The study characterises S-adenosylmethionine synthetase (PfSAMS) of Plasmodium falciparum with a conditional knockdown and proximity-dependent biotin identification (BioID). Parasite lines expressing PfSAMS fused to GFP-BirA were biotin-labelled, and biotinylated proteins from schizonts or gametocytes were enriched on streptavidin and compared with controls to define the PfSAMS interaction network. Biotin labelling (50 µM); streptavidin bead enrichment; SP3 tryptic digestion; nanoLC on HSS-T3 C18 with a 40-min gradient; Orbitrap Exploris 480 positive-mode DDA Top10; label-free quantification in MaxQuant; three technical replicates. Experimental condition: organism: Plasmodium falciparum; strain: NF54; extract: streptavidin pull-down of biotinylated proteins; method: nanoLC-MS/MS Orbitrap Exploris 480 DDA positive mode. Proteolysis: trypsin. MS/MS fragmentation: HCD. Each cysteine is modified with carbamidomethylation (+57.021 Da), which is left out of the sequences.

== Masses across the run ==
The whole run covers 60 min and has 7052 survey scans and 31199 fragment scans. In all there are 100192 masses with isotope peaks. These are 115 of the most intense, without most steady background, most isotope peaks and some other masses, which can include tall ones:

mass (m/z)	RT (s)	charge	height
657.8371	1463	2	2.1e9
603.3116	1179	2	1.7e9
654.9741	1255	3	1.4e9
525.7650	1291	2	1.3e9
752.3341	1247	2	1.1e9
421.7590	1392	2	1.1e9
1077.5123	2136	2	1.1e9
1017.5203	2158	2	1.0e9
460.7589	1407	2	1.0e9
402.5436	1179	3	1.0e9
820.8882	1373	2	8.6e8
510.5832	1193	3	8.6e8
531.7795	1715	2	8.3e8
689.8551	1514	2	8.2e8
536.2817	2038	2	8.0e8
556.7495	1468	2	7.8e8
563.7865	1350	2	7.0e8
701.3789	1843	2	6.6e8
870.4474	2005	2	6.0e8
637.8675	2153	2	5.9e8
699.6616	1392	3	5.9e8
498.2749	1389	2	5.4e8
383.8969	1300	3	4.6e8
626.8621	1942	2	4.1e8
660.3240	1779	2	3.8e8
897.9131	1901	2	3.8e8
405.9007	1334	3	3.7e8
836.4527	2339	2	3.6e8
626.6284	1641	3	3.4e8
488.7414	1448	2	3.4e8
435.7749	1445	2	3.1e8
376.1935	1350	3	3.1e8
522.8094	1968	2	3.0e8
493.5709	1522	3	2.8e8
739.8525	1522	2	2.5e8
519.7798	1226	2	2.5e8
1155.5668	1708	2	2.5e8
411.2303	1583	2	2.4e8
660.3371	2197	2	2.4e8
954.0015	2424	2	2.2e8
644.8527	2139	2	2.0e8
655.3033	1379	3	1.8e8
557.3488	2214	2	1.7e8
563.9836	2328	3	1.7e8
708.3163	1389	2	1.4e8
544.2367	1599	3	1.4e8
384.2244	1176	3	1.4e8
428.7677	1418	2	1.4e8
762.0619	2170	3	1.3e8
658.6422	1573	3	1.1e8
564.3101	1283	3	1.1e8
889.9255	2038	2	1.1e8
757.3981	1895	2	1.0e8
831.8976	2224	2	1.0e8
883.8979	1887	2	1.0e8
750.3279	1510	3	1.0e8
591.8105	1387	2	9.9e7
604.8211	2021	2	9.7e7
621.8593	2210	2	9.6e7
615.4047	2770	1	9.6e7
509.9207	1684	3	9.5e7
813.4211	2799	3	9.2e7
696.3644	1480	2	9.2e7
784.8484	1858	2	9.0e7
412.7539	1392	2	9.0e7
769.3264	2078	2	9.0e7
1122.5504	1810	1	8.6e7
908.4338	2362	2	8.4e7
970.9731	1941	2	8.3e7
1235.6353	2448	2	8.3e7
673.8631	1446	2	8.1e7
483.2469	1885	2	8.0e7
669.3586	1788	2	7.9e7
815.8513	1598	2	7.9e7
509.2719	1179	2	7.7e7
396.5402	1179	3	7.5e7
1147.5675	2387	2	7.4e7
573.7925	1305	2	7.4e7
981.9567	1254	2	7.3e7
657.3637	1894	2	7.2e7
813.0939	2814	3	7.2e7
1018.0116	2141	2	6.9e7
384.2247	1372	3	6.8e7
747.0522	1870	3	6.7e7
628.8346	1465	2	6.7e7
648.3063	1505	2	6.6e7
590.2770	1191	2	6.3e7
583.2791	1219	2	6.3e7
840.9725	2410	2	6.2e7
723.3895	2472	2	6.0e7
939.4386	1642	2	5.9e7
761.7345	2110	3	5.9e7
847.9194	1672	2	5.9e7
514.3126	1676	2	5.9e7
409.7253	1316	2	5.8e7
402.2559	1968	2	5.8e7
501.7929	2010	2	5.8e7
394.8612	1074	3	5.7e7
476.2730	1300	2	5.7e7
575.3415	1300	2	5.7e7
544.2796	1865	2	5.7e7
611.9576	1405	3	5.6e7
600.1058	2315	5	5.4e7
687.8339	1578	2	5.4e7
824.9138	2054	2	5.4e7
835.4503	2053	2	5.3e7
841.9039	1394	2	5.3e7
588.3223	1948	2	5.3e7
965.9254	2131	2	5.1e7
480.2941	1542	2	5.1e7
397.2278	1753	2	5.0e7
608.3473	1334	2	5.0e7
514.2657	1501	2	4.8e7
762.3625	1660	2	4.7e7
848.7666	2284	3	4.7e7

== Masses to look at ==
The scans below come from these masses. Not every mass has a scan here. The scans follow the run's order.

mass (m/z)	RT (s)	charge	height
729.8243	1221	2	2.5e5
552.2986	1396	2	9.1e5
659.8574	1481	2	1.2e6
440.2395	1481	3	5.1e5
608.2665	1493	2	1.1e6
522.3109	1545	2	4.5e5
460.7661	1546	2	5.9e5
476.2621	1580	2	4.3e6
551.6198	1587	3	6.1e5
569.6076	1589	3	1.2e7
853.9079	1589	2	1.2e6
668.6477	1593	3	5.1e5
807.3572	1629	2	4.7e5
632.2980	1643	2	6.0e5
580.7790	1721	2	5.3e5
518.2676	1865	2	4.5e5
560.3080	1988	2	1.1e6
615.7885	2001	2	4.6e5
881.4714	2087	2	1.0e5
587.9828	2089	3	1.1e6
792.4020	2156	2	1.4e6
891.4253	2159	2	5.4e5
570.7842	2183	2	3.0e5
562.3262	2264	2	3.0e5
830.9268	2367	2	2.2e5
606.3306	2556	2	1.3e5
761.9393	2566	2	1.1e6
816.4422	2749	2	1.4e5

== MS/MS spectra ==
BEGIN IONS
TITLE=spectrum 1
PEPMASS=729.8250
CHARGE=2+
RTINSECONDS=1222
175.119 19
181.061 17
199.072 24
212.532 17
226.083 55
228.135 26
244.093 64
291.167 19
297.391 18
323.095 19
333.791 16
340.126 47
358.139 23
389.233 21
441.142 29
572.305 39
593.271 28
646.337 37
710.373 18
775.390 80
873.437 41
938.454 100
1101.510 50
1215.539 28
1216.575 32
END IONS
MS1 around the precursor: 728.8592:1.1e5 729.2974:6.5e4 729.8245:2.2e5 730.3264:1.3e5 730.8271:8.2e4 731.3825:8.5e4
Proposed peptides:
1) ENNYYEEQIEK (confidence 0.99)
Fragment assignments:
226.083	b2-H2O
244.093	b2
340.126	b3-H2O
358.139	b3
389.233	y3
646.337	y5
775.390	y6
938.454	y7
1101.510	y8
1215.539	y9

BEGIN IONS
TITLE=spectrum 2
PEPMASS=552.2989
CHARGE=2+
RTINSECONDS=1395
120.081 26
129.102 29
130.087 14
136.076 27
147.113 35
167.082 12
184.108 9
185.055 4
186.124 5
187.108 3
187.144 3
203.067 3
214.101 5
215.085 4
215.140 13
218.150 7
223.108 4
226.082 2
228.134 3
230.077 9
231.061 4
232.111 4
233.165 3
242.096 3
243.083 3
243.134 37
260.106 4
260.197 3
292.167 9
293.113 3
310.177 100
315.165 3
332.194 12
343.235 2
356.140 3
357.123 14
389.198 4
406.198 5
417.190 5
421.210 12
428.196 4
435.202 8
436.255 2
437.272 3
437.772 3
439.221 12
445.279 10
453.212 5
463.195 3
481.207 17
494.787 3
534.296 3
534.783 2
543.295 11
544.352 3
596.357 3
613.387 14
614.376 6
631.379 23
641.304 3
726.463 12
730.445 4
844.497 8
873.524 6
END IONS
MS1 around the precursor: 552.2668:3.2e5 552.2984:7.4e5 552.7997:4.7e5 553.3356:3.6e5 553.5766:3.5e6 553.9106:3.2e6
Proposed peptides:
1) QMNVSVINAK (confidence 0.99)
Fragment assignments:
129.102	y1-H2O
130.087	y1-NH3
147.113	y1
218.150	y2
232.111	a2
242.096	b2-H2O
243.083	b2-NH3
260.106	b2
315.165	y3-NH3
332.194	y3
356.140	b3-H2O
357.123	b3-NH3
445.279	y4
543.295	prec-H2O^2
544.352	y5
631.379	y6
641.304	b6-H2O
730.445	y7
844.497	y8

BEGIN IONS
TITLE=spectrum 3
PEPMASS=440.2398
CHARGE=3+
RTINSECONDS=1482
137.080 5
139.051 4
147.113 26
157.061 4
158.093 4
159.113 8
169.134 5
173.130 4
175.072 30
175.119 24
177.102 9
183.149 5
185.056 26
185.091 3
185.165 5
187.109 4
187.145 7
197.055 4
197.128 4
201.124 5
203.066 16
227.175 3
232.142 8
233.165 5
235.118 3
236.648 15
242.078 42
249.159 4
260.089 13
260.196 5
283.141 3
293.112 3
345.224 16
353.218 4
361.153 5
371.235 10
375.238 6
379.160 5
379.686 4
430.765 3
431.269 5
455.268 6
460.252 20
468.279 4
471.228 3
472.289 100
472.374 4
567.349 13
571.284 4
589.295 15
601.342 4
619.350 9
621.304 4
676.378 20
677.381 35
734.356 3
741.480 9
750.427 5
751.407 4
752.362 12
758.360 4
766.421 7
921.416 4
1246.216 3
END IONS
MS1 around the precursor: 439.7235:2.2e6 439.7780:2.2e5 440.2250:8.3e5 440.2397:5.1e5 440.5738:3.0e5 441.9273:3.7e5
Proposed peptides:
1) KLEPVYEDLGR (confidence 0.99)
Fragment assignments:
158.093	y1-NH3
175.119	y1
232.142	y2
345.224	y3
353.218	b3-H2O
371.235	b3
460.252	y4
468.279	b4
567.349	b5
571.284	y5-H2O
589.295	y5
734.356	y6-H2O
752.362	y6

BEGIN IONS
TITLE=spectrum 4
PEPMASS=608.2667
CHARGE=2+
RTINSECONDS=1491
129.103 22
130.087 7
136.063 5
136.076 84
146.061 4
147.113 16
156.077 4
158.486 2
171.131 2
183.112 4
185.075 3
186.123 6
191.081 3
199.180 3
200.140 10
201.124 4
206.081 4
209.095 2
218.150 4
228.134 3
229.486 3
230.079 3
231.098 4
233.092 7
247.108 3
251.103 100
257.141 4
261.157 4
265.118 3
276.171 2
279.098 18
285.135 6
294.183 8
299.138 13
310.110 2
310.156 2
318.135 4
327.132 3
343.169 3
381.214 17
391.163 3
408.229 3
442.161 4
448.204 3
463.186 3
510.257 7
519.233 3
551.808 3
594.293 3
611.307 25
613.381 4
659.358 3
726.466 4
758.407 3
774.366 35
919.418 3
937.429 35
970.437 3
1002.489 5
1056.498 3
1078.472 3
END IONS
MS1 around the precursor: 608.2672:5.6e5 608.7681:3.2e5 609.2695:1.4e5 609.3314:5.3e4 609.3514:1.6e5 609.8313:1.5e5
Proposed peptides:
1) DYYYTESFK (confidence 0.99)
Fragment assignments:
129.103	y1-H2O
130.087	y1-NH3
136.076	Y immonium
147.113	y1
231.098	int. TE
247.108	int. YT-H2O
251.103	a2
265.118	int. YT
276.171	y2-H2O
279.098	b2
294.183	y2
299.138	int. YY-CO
327.132	int. YY
381.214	y3
442.161	b3
510.257	y4
611.307	y5
774.366	y6
919.418	y7-H2O
937.429	y7

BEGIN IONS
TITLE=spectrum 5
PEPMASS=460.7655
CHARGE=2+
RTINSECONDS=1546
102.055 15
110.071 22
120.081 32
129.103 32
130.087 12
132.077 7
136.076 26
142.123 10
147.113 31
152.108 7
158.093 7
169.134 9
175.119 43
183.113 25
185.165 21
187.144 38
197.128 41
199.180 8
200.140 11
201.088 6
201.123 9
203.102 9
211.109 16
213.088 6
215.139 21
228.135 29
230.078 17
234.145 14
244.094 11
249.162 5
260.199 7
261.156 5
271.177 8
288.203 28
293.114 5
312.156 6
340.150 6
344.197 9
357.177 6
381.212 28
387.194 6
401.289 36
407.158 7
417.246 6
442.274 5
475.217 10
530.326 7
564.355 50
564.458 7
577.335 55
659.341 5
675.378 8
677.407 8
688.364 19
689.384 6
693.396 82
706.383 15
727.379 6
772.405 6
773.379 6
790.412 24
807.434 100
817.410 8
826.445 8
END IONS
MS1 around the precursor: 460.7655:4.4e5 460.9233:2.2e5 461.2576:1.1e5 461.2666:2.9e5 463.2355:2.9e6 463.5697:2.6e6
Proposed peptides:
1) LNEYILR (confidence 0.50)
2) INEYLIR (confidence 0.50)
Fragment assignments (best match):
102.055	E immonium
136.076	Y immonium
158.093	y1-NH3
175.119	y1
200.140	a2
211.109	b2-NH3
228.135	b2
244.094	int. NE
271.177	y2-NH3
288.203	y2
293.114	int. EY
340.150	b3-NH3
357.177	b3
401.289	y3
407.158	int. NEY
564.355	y4
675.378	y5-H2O
693.396	y5
790.412	y6-NH3
807.434	y6

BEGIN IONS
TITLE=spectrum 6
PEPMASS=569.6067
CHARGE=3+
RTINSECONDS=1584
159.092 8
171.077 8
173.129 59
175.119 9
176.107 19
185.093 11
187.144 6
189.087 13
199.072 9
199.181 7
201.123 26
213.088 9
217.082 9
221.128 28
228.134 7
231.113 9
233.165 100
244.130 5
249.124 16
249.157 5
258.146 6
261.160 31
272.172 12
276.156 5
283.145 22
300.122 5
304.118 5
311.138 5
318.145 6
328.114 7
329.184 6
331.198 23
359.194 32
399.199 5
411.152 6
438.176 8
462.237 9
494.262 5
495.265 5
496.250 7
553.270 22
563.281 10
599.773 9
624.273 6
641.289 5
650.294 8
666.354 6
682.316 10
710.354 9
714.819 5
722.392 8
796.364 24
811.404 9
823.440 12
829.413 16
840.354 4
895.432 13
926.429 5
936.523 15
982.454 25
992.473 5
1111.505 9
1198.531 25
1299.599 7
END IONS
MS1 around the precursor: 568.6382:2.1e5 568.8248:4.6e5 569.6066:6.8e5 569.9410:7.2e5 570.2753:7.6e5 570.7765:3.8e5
Proposed peptides:
1) FLFTSESVNEGHPDK (confidence 0.99)
Fragment assignments:
171.077	int. TS-H2O
185.093	int. PD-CO
189.087	int. TS
199.072	int. SE-H2O
213.088	int. PD
217.082	int. SE
221.128	int. FT-CO
231.113	int. FT-H2O
233.165	a2
244.130	y2-H2O
249.124	int. FT
261.160	b2
359.194	y3
438.176	int. NEGH
496.250	y4
553.270	y5
599.773	y11^2
641.289	y12-H2O^2
650.294	y12^2
682.316	y6
714.819	b13-NH3^2
796.364	y7
895.432	y8
982.454	y9
1111.505	y10
1198.531	y11
1299.599	y12

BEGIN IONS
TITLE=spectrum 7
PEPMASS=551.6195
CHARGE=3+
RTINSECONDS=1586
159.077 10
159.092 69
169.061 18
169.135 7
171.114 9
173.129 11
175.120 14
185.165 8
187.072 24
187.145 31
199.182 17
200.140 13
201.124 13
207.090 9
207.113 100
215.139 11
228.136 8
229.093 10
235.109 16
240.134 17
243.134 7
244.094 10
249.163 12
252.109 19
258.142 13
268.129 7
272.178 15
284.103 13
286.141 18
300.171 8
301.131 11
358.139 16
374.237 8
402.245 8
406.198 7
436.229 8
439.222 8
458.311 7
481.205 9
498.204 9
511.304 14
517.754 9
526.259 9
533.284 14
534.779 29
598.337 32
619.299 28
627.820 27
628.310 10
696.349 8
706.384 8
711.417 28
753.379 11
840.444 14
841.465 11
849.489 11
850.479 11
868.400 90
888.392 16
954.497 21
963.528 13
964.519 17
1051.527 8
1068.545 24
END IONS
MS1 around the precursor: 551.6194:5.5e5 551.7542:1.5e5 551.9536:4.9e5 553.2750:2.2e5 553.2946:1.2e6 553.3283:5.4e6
Proposed peptides:
1) EGVLWNNEISHQVK (confidence 0.99)
Fragment assignments:
159.077	a2
159.092	W immonium
169.061	b2-H2O
187.072	b2
258.142	a3
268.129	b3-H2O
286.141	b3
358.139	int. NNE
374.237	y3
511.304	y4
526.259	y9-NH3^2
534.779	y9^2
598.337	y5
619.299	y10-NH3^2
627.820	y10^2
711.417	y6
840.444	y7
954.497	y8
1051.527	y9-NH3
1068.545	y9

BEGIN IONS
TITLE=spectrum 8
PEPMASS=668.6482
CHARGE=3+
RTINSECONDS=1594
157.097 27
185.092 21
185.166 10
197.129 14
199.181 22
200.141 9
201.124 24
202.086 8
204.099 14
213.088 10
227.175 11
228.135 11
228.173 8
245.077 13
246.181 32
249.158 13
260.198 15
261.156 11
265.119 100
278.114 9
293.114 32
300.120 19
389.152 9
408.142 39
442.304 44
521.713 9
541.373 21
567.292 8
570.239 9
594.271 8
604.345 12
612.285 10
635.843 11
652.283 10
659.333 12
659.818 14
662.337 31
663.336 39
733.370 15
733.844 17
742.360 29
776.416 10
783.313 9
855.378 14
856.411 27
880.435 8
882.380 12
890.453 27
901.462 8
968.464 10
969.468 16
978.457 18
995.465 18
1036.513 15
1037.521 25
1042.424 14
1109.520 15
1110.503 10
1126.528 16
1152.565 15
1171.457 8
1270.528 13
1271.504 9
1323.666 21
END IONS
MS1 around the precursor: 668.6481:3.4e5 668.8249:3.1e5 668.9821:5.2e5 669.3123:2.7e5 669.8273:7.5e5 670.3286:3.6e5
Proposed peptides:
1) YEDICPTSHNMDVPVVK (confidence 0.90)
Fragment assignments:
228.173	y2-H2O
246.181	y2
265.119	a2
293.114	b2
389.152	int. DIC
408.142	b3
442.304	y4
541.373	y5
662.337	y12^2
733.844	y13-NH3^2
742.360	y13^2
856.411	y15^2
1323.666	y12

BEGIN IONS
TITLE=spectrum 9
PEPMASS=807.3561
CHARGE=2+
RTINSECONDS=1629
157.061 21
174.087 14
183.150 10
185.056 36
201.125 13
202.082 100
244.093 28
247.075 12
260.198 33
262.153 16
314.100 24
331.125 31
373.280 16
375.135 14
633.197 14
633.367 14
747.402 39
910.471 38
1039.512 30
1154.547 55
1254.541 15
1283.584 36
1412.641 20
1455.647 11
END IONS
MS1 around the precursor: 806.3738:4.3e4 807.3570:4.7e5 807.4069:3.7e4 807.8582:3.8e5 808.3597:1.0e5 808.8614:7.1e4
Proposed peptides:
1) SNEEDEYNEMILK (confidence 0.99)
Fragment assignments:
174.087	a2
185.056	b2-NH3
202.082	b2
244.093	int. NE
260.198	y2
314.100	b3-NH3
331.125	b3
373.280	y3
375.135	int. NEM
633.367	y5
747.402	y6
910.471	y7
1039.512	y8
1154.547	y9
1283.584	y10
1412.641	y11

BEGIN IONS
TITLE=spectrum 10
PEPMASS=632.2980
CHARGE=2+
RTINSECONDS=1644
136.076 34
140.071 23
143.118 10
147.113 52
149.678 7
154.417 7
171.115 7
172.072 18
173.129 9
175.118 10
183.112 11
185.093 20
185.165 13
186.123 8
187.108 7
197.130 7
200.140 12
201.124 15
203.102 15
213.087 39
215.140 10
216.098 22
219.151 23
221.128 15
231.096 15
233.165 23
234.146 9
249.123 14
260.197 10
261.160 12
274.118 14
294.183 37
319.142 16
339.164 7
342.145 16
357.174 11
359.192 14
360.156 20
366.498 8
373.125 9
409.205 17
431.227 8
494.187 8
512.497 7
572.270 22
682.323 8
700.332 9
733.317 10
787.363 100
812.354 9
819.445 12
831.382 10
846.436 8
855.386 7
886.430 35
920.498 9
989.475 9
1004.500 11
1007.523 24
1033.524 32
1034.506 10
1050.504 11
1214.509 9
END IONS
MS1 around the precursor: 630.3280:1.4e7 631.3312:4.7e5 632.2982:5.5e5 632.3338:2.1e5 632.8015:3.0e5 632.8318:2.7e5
Proposed peptides:
1) ETFVSQYDFK (confidence 0.99)
Fragment assignments:
136.076	Y immonium
147.113	y1
187.108	int. VS
203.102	a2
213.087	b2-H2O
216.098	int. SQ
221.128	int. TF-CO
231.096	b2
249.123	int. TF
294.183	y2
360.156	b3-H2O
409.205	y3
494.187	int. SQYD
572.270	y4
682.323	y5-H2O
700.332	y5
787.363	y6
855.386	b7
886.430	y7

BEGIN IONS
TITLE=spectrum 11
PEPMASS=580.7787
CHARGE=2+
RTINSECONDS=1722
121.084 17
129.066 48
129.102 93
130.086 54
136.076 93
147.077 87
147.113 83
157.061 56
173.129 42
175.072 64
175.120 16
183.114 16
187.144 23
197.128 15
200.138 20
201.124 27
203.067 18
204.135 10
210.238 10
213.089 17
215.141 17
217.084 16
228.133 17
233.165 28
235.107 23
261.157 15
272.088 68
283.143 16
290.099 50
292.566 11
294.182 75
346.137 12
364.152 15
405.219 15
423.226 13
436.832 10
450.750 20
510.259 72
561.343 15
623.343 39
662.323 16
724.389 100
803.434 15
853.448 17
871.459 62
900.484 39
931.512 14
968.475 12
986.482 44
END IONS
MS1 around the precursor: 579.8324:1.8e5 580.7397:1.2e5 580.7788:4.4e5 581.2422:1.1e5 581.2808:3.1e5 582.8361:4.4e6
Proposed peptides:
1) SSDFTISEFK (confidence 0.99)
Fragment assignments:
129.102	y1-H2O
130.086	y1-NH3
147.077	a2
147.113	y1
157.061	b2-H2O
173.129	int. IS-CO
175.072	b2
183.114	int. IS-H2O
187.144	int. TI-CO
197.128	int. TI-H2O
201.124	int. IS
203.067	int. SD
215.141	int. TI
217.084	int. SE
272.088	b3-H2O
290.099	b3
294.182	y2
364.152	int. DFT
405.219	y3-H2O
423.226	y3
510.259	y4
623.343	y5
724.389	y6
853.448	y7-H2O
871.459	y7
968.475	y8-H2O
986.482	y8

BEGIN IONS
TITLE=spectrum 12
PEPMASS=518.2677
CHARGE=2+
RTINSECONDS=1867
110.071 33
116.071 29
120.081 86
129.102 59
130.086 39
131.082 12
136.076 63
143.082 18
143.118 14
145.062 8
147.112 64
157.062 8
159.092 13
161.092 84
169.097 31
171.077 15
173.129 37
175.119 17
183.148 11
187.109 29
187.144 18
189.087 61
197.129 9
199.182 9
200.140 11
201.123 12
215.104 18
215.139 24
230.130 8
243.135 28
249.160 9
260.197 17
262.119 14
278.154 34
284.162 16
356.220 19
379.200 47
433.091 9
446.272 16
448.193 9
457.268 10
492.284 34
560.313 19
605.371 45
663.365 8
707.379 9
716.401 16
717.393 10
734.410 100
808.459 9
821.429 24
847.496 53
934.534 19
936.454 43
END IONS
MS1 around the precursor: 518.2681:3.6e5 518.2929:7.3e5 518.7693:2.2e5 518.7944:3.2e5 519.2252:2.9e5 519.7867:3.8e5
Proposed peptides:
1) VDNFNWLK (confidence 0.99)
Fragment assignments:
120.081	F immonium
129.102	y1-H2O
130.086	y1-NH3
147.112	y1
159.092	W immonium
187.109	a2
215.104	b2
260.197	y2
446.272	y3
448.193	int. FNW
560.313	y4
707.379	y5
821.429	y6
936.454	y7

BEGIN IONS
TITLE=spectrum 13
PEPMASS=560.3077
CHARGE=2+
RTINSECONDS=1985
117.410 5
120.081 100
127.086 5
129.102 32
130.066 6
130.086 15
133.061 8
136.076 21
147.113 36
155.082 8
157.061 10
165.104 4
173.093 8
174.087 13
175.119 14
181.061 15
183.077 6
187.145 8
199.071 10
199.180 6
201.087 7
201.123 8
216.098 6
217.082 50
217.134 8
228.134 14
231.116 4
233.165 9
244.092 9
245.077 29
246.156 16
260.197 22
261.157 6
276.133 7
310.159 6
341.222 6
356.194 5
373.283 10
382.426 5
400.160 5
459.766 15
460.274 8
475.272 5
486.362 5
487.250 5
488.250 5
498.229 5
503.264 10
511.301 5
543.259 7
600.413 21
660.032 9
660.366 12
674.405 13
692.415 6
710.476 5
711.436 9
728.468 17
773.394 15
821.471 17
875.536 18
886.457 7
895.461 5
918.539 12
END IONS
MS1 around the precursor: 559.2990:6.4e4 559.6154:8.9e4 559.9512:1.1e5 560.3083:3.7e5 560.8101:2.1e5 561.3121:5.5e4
Proposed peptides:
1) DEFQNLILK (confidence 0.99)
Fragment assignments:
120.081	F immonium
129.102	y1-H2O
130.086	y1-NH3
147.113	y1
217.082	a2
228.134	int. NL
245.077	b2
260.197	y2
276.133	int. FQ
341.222	int. NLI
356.194	int. QNL
373.283	y3
486.362	y4
503.264	int. FQNL
600.413	y5
711.436	y6-NH3
728.468	y6
875.536	y7

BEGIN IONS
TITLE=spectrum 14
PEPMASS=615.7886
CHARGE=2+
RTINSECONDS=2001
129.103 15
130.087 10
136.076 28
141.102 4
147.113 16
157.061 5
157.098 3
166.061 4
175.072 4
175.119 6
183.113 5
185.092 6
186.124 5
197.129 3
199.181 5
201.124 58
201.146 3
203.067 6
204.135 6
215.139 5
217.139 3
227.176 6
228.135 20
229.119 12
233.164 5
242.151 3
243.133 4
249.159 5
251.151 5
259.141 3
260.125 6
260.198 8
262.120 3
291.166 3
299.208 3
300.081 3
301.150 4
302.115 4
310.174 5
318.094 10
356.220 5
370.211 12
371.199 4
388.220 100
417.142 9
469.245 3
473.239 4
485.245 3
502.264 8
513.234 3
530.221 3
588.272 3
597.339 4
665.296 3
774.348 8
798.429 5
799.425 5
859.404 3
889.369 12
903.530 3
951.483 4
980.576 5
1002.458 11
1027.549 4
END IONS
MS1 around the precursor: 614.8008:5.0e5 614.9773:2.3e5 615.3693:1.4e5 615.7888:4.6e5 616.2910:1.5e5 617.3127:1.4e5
Proposed peptides:
1) DIIDWDYYK (confidence 0.99)
Fragment assignments:
129.103	y1-H2O
130.087	y1-NH3
136.076	Y immonium
147.113	y1
201.124	a2
229.119	b2
310.174	y2
417.142	int. DWD
473.239	y3
530.221	int. IDWD
588.272	y4
774.348	y5
889.369	y6
1002.458	y7

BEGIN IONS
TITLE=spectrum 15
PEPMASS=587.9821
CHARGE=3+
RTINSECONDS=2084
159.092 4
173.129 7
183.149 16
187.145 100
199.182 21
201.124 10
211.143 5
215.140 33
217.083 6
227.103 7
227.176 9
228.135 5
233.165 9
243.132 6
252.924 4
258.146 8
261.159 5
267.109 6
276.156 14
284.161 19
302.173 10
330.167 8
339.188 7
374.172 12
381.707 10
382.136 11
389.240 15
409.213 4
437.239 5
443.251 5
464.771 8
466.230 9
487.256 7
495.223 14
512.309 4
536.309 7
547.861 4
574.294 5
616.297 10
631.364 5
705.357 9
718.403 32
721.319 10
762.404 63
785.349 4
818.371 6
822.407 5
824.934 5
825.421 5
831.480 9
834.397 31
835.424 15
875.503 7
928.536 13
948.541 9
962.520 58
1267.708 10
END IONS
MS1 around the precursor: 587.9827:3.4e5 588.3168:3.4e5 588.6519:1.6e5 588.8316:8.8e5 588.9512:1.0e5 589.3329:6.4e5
Proposed peptides:
1) IDEHPLEPLSEIIEK (confidence 0.99)
Fragment assignments:
201.124	a2
258.146	y2-H2O
276.156	y2
330.167	a3
382.136	int. DEH
389.240	y3
437.239	int. PLEP
443.251	int. LSEI
464.771	y8^2
466.230	b8^2
495.223	b4
631.364	y5
705.357	b6
718.403	y6
824.934	y14^2
831.480	y7
834.397	b7
928.536	y8
1267.708	y11
Apparently also in the isolation window: TISIPEFIEK, 2+, precursor 588.83. Ions: b2 215.140, b3 302.173, b5 512.309, y4 536.309, y6 762.404, y8 962.520

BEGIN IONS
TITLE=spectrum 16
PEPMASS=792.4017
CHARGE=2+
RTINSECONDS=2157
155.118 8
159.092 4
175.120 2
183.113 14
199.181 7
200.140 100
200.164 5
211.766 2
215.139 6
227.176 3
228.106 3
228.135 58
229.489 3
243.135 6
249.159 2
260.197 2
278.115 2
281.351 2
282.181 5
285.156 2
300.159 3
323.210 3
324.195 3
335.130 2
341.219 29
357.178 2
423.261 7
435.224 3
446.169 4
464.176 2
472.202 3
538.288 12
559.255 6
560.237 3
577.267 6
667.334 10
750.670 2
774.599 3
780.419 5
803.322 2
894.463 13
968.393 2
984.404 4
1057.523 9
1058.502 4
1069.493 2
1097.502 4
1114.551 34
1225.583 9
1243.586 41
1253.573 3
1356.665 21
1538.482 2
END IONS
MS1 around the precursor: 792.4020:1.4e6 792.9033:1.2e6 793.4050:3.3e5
Proposed peptides:
1) NLIEGYNLEDYIK (confidence 0.99)
Fragment assignments:
199.181	int. LI-CO
200.140	a2
215.139	int. IE-CO
227.176	int. LI
228.135	b2
243.135	int. IE
260.197	y2
278.115	int. YN
323.210	b3-H2O
324.195	b3-NH3
341.219	b3
357.178	int. NLE
423.261	y3
464.176	int. EGYN
472.202	int. NLED
538.288	y4
667.334	y5
780.419	y6
894.463	y7
1057.523	y8
1114.551	y9
1225.583	y10-H2O
1243.586	y10
1356.665	y11

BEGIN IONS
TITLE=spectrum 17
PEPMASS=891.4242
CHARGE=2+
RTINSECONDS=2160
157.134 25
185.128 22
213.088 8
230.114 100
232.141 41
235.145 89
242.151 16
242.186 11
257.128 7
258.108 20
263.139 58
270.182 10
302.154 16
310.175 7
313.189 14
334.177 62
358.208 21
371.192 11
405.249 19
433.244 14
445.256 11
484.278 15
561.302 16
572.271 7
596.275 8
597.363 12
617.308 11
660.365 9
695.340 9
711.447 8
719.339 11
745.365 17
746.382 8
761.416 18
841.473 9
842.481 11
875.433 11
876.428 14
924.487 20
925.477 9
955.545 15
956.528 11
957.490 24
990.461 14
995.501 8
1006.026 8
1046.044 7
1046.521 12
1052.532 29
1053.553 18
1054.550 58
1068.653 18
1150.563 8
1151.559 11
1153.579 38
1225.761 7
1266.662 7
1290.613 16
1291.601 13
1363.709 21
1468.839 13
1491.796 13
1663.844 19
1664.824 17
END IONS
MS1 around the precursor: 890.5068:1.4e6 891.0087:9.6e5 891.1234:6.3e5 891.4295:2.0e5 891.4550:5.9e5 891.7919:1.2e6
Proposed peptides:
1) FTATASNVDGVFDFYK (confidence 0.80)
Fragment assignments:
302.154	b3-H2O
310.175	y2
572.271	y4
719.339	y5
875.433	y7
990.461	y8
1290.613	y11

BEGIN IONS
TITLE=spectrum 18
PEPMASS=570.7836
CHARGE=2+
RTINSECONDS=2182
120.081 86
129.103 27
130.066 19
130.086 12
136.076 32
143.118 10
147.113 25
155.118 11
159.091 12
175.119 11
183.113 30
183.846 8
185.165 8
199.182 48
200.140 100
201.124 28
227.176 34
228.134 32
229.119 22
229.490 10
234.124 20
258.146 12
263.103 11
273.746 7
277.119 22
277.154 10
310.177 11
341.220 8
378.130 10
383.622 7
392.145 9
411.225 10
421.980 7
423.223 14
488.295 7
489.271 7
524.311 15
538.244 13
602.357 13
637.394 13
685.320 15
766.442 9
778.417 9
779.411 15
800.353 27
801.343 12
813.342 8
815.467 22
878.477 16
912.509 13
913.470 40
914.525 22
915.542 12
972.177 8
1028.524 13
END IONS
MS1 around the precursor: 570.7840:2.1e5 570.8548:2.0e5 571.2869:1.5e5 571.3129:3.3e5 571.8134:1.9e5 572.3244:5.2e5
Proposed peptides:
1) NLLDFDFEK (confidence 0.99)
Fragment assignments:
120.081	F immonium
129.103	y1-H2O
130.086	y1-NH3
147.113	y1
200.140	a2
228.134	b2
258.146	y2-H2O
341.220	b3
378.130	int. DFD
392.145	int. DFE
423.223	y3
489.271	int. LLDF
685.320	y5
800.353	y6

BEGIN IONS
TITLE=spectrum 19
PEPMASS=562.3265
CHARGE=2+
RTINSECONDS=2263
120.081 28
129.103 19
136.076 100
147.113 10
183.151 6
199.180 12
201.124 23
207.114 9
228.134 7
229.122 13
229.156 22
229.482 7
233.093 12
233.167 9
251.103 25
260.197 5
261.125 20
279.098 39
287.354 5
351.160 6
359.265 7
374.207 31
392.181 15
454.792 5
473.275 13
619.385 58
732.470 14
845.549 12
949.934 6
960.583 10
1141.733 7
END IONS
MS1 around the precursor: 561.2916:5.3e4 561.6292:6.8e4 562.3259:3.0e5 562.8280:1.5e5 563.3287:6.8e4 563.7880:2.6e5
Proposed peptides:
1) YDLIPYLVK (confidence 0.99)
Fragment assignments:
129.103	y1-H2O
136.076	Y immonium
147.113	y1
229.156	y2-NH3
251.103	a2
261.125	int. PY
279.098	b2
359.265	y3
374.207	int. IPY
392.181	b3
473.275	int. PYLV
619.385	y5
732.470	y6
845.549	y7
960.583	y8

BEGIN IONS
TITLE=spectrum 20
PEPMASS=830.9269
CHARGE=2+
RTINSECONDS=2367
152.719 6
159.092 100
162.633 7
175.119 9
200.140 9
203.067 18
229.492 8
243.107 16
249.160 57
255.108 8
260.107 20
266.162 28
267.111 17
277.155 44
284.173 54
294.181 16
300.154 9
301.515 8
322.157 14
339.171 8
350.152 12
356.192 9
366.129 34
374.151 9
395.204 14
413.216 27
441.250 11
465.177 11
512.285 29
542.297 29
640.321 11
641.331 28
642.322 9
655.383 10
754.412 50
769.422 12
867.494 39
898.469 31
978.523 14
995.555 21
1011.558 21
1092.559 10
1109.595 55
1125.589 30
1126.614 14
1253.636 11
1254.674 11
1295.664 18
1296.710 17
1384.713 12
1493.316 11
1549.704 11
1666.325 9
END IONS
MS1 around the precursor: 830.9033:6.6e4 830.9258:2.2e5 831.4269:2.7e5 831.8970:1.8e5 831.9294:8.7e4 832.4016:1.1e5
Proposed peptides:
1) LYMQNIENITFFK (confidence 0.99)
Fragment assignments:
249.160	a2
277.155	b2
294.181	y2
356.192	int. QNI
374.151	int. MQN
441.250	y3
542.297	y4
655.383	y5
769.422	y6
898.469	y7
1011.558	y8
1125.589	y9
1253.636	y10
1384.713	y11

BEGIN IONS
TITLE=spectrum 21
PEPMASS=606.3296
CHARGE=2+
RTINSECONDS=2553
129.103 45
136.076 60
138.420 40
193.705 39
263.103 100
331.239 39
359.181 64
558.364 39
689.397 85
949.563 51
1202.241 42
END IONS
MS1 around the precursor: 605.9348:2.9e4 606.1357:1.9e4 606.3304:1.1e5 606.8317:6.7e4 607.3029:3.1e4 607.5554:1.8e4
Proposed peptides:
1) FDFLMLNIAK (confidence 0.90)
Fragment assignments:
129.103	y1-H2O
263.103	b2
331.239	y3
558.364	y5
689.397	y6
949.563	y8

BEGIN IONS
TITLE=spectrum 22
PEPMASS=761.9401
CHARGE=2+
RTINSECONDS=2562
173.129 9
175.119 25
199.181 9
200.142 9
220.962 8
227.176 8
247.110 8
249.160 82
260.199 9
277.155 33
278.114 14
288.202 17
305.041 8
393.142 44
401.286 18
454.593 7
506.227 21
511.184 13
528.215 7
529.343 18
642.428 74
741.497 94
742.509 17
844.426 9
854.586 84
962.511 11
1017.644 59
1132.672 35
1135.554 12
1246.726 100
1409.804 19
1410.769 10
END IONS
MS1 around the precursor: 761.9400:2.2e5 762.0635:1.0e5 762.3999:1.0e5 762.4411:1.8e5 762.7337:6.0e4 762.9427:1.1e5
Proposed peptides:
1) IYNDYLVLQLIR (confidence 0.99)
Fragment assignments:
175.119	y1
199.181	int. LI-CO
227.176	int. LI
249.160	a2
277.155	b2
278.114	int. YN
288.202	y2
393.142	int. YND
401.286	y3
506.227	b4
529.343	y4
642.428	y5
741.497	y6
854.586	y7
1017.644	y8
1132.672	y9
1246.726	y10
1409.804	y11

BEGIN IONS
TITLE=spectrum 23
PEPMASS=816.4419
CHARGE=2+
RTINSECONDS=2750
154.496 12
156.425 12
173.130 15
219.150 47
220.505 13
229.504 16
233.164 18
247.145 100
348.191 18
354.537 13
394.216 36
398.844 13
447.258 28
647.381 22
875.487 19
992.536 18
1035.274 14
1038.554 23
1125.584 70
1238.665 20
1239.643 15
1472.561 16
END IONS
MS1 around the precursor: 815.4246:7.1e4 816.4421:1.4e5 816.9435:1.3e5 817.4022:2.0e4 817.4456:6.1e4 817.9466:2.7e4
Proposed peptides:
1) VFFISYIDSIVNSK (confidence 0.99)
Fragment assignments:
219.150	a2
247.145	b2
348.191	y3
394.216	b3
447.258	y4
647.381	y6
875.487	y8
1038.554	y9
1125.584	y10
1238.665	y11

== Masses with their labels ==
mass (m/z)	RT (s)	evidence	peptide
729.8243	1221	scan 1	ENNYYEEQIEK
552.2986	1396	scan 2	QMNVSVINAK
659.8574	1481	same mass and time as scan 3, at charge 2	KLEPVYEDLGR
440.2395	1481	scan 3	KLEPVYEDLGR
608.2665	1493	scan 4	DYYYTESFK
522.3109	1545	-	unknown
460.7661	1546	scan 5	LNEYILR (I or L uncertain)
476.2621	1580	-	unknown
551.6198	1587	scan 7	EGVLWNNEISHQVK
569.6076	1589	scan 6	FLFTSESVNEGHPDK
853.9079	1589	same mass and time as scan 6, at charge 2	FLFTSESVNEGHPDK
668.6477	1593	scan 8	YEDICPTSHNMDVPVVK
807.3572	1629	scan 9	SNEEDEYNEMILK
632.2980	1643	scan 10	ETFVSQYDFK
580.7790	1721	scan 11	SSDFTISEFK
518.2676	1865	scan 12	VDNFNWLK
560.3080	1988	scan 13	DEFQNLILK
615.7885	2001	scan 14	DIIDWDYYK
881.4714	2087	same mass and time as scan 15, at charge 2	IDEHPLEPLSEIIEK
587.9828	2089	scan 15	IDEHPLEPLSEIIEK
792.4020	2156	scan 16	NLIEGYNLEDYIK
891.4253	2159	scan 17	FTATASNVDGVFDFYK (uncertain)
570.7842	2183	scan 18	NLLDFDFEK
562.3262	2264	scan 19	YDLIPYLVK
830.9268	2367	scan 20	LYMQNIENITFFK
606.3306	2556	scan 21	FDFLMLNIAK
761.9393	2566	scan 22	IYNDYLVLQLIR
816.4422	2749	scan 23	VFFISYIDSIVNSK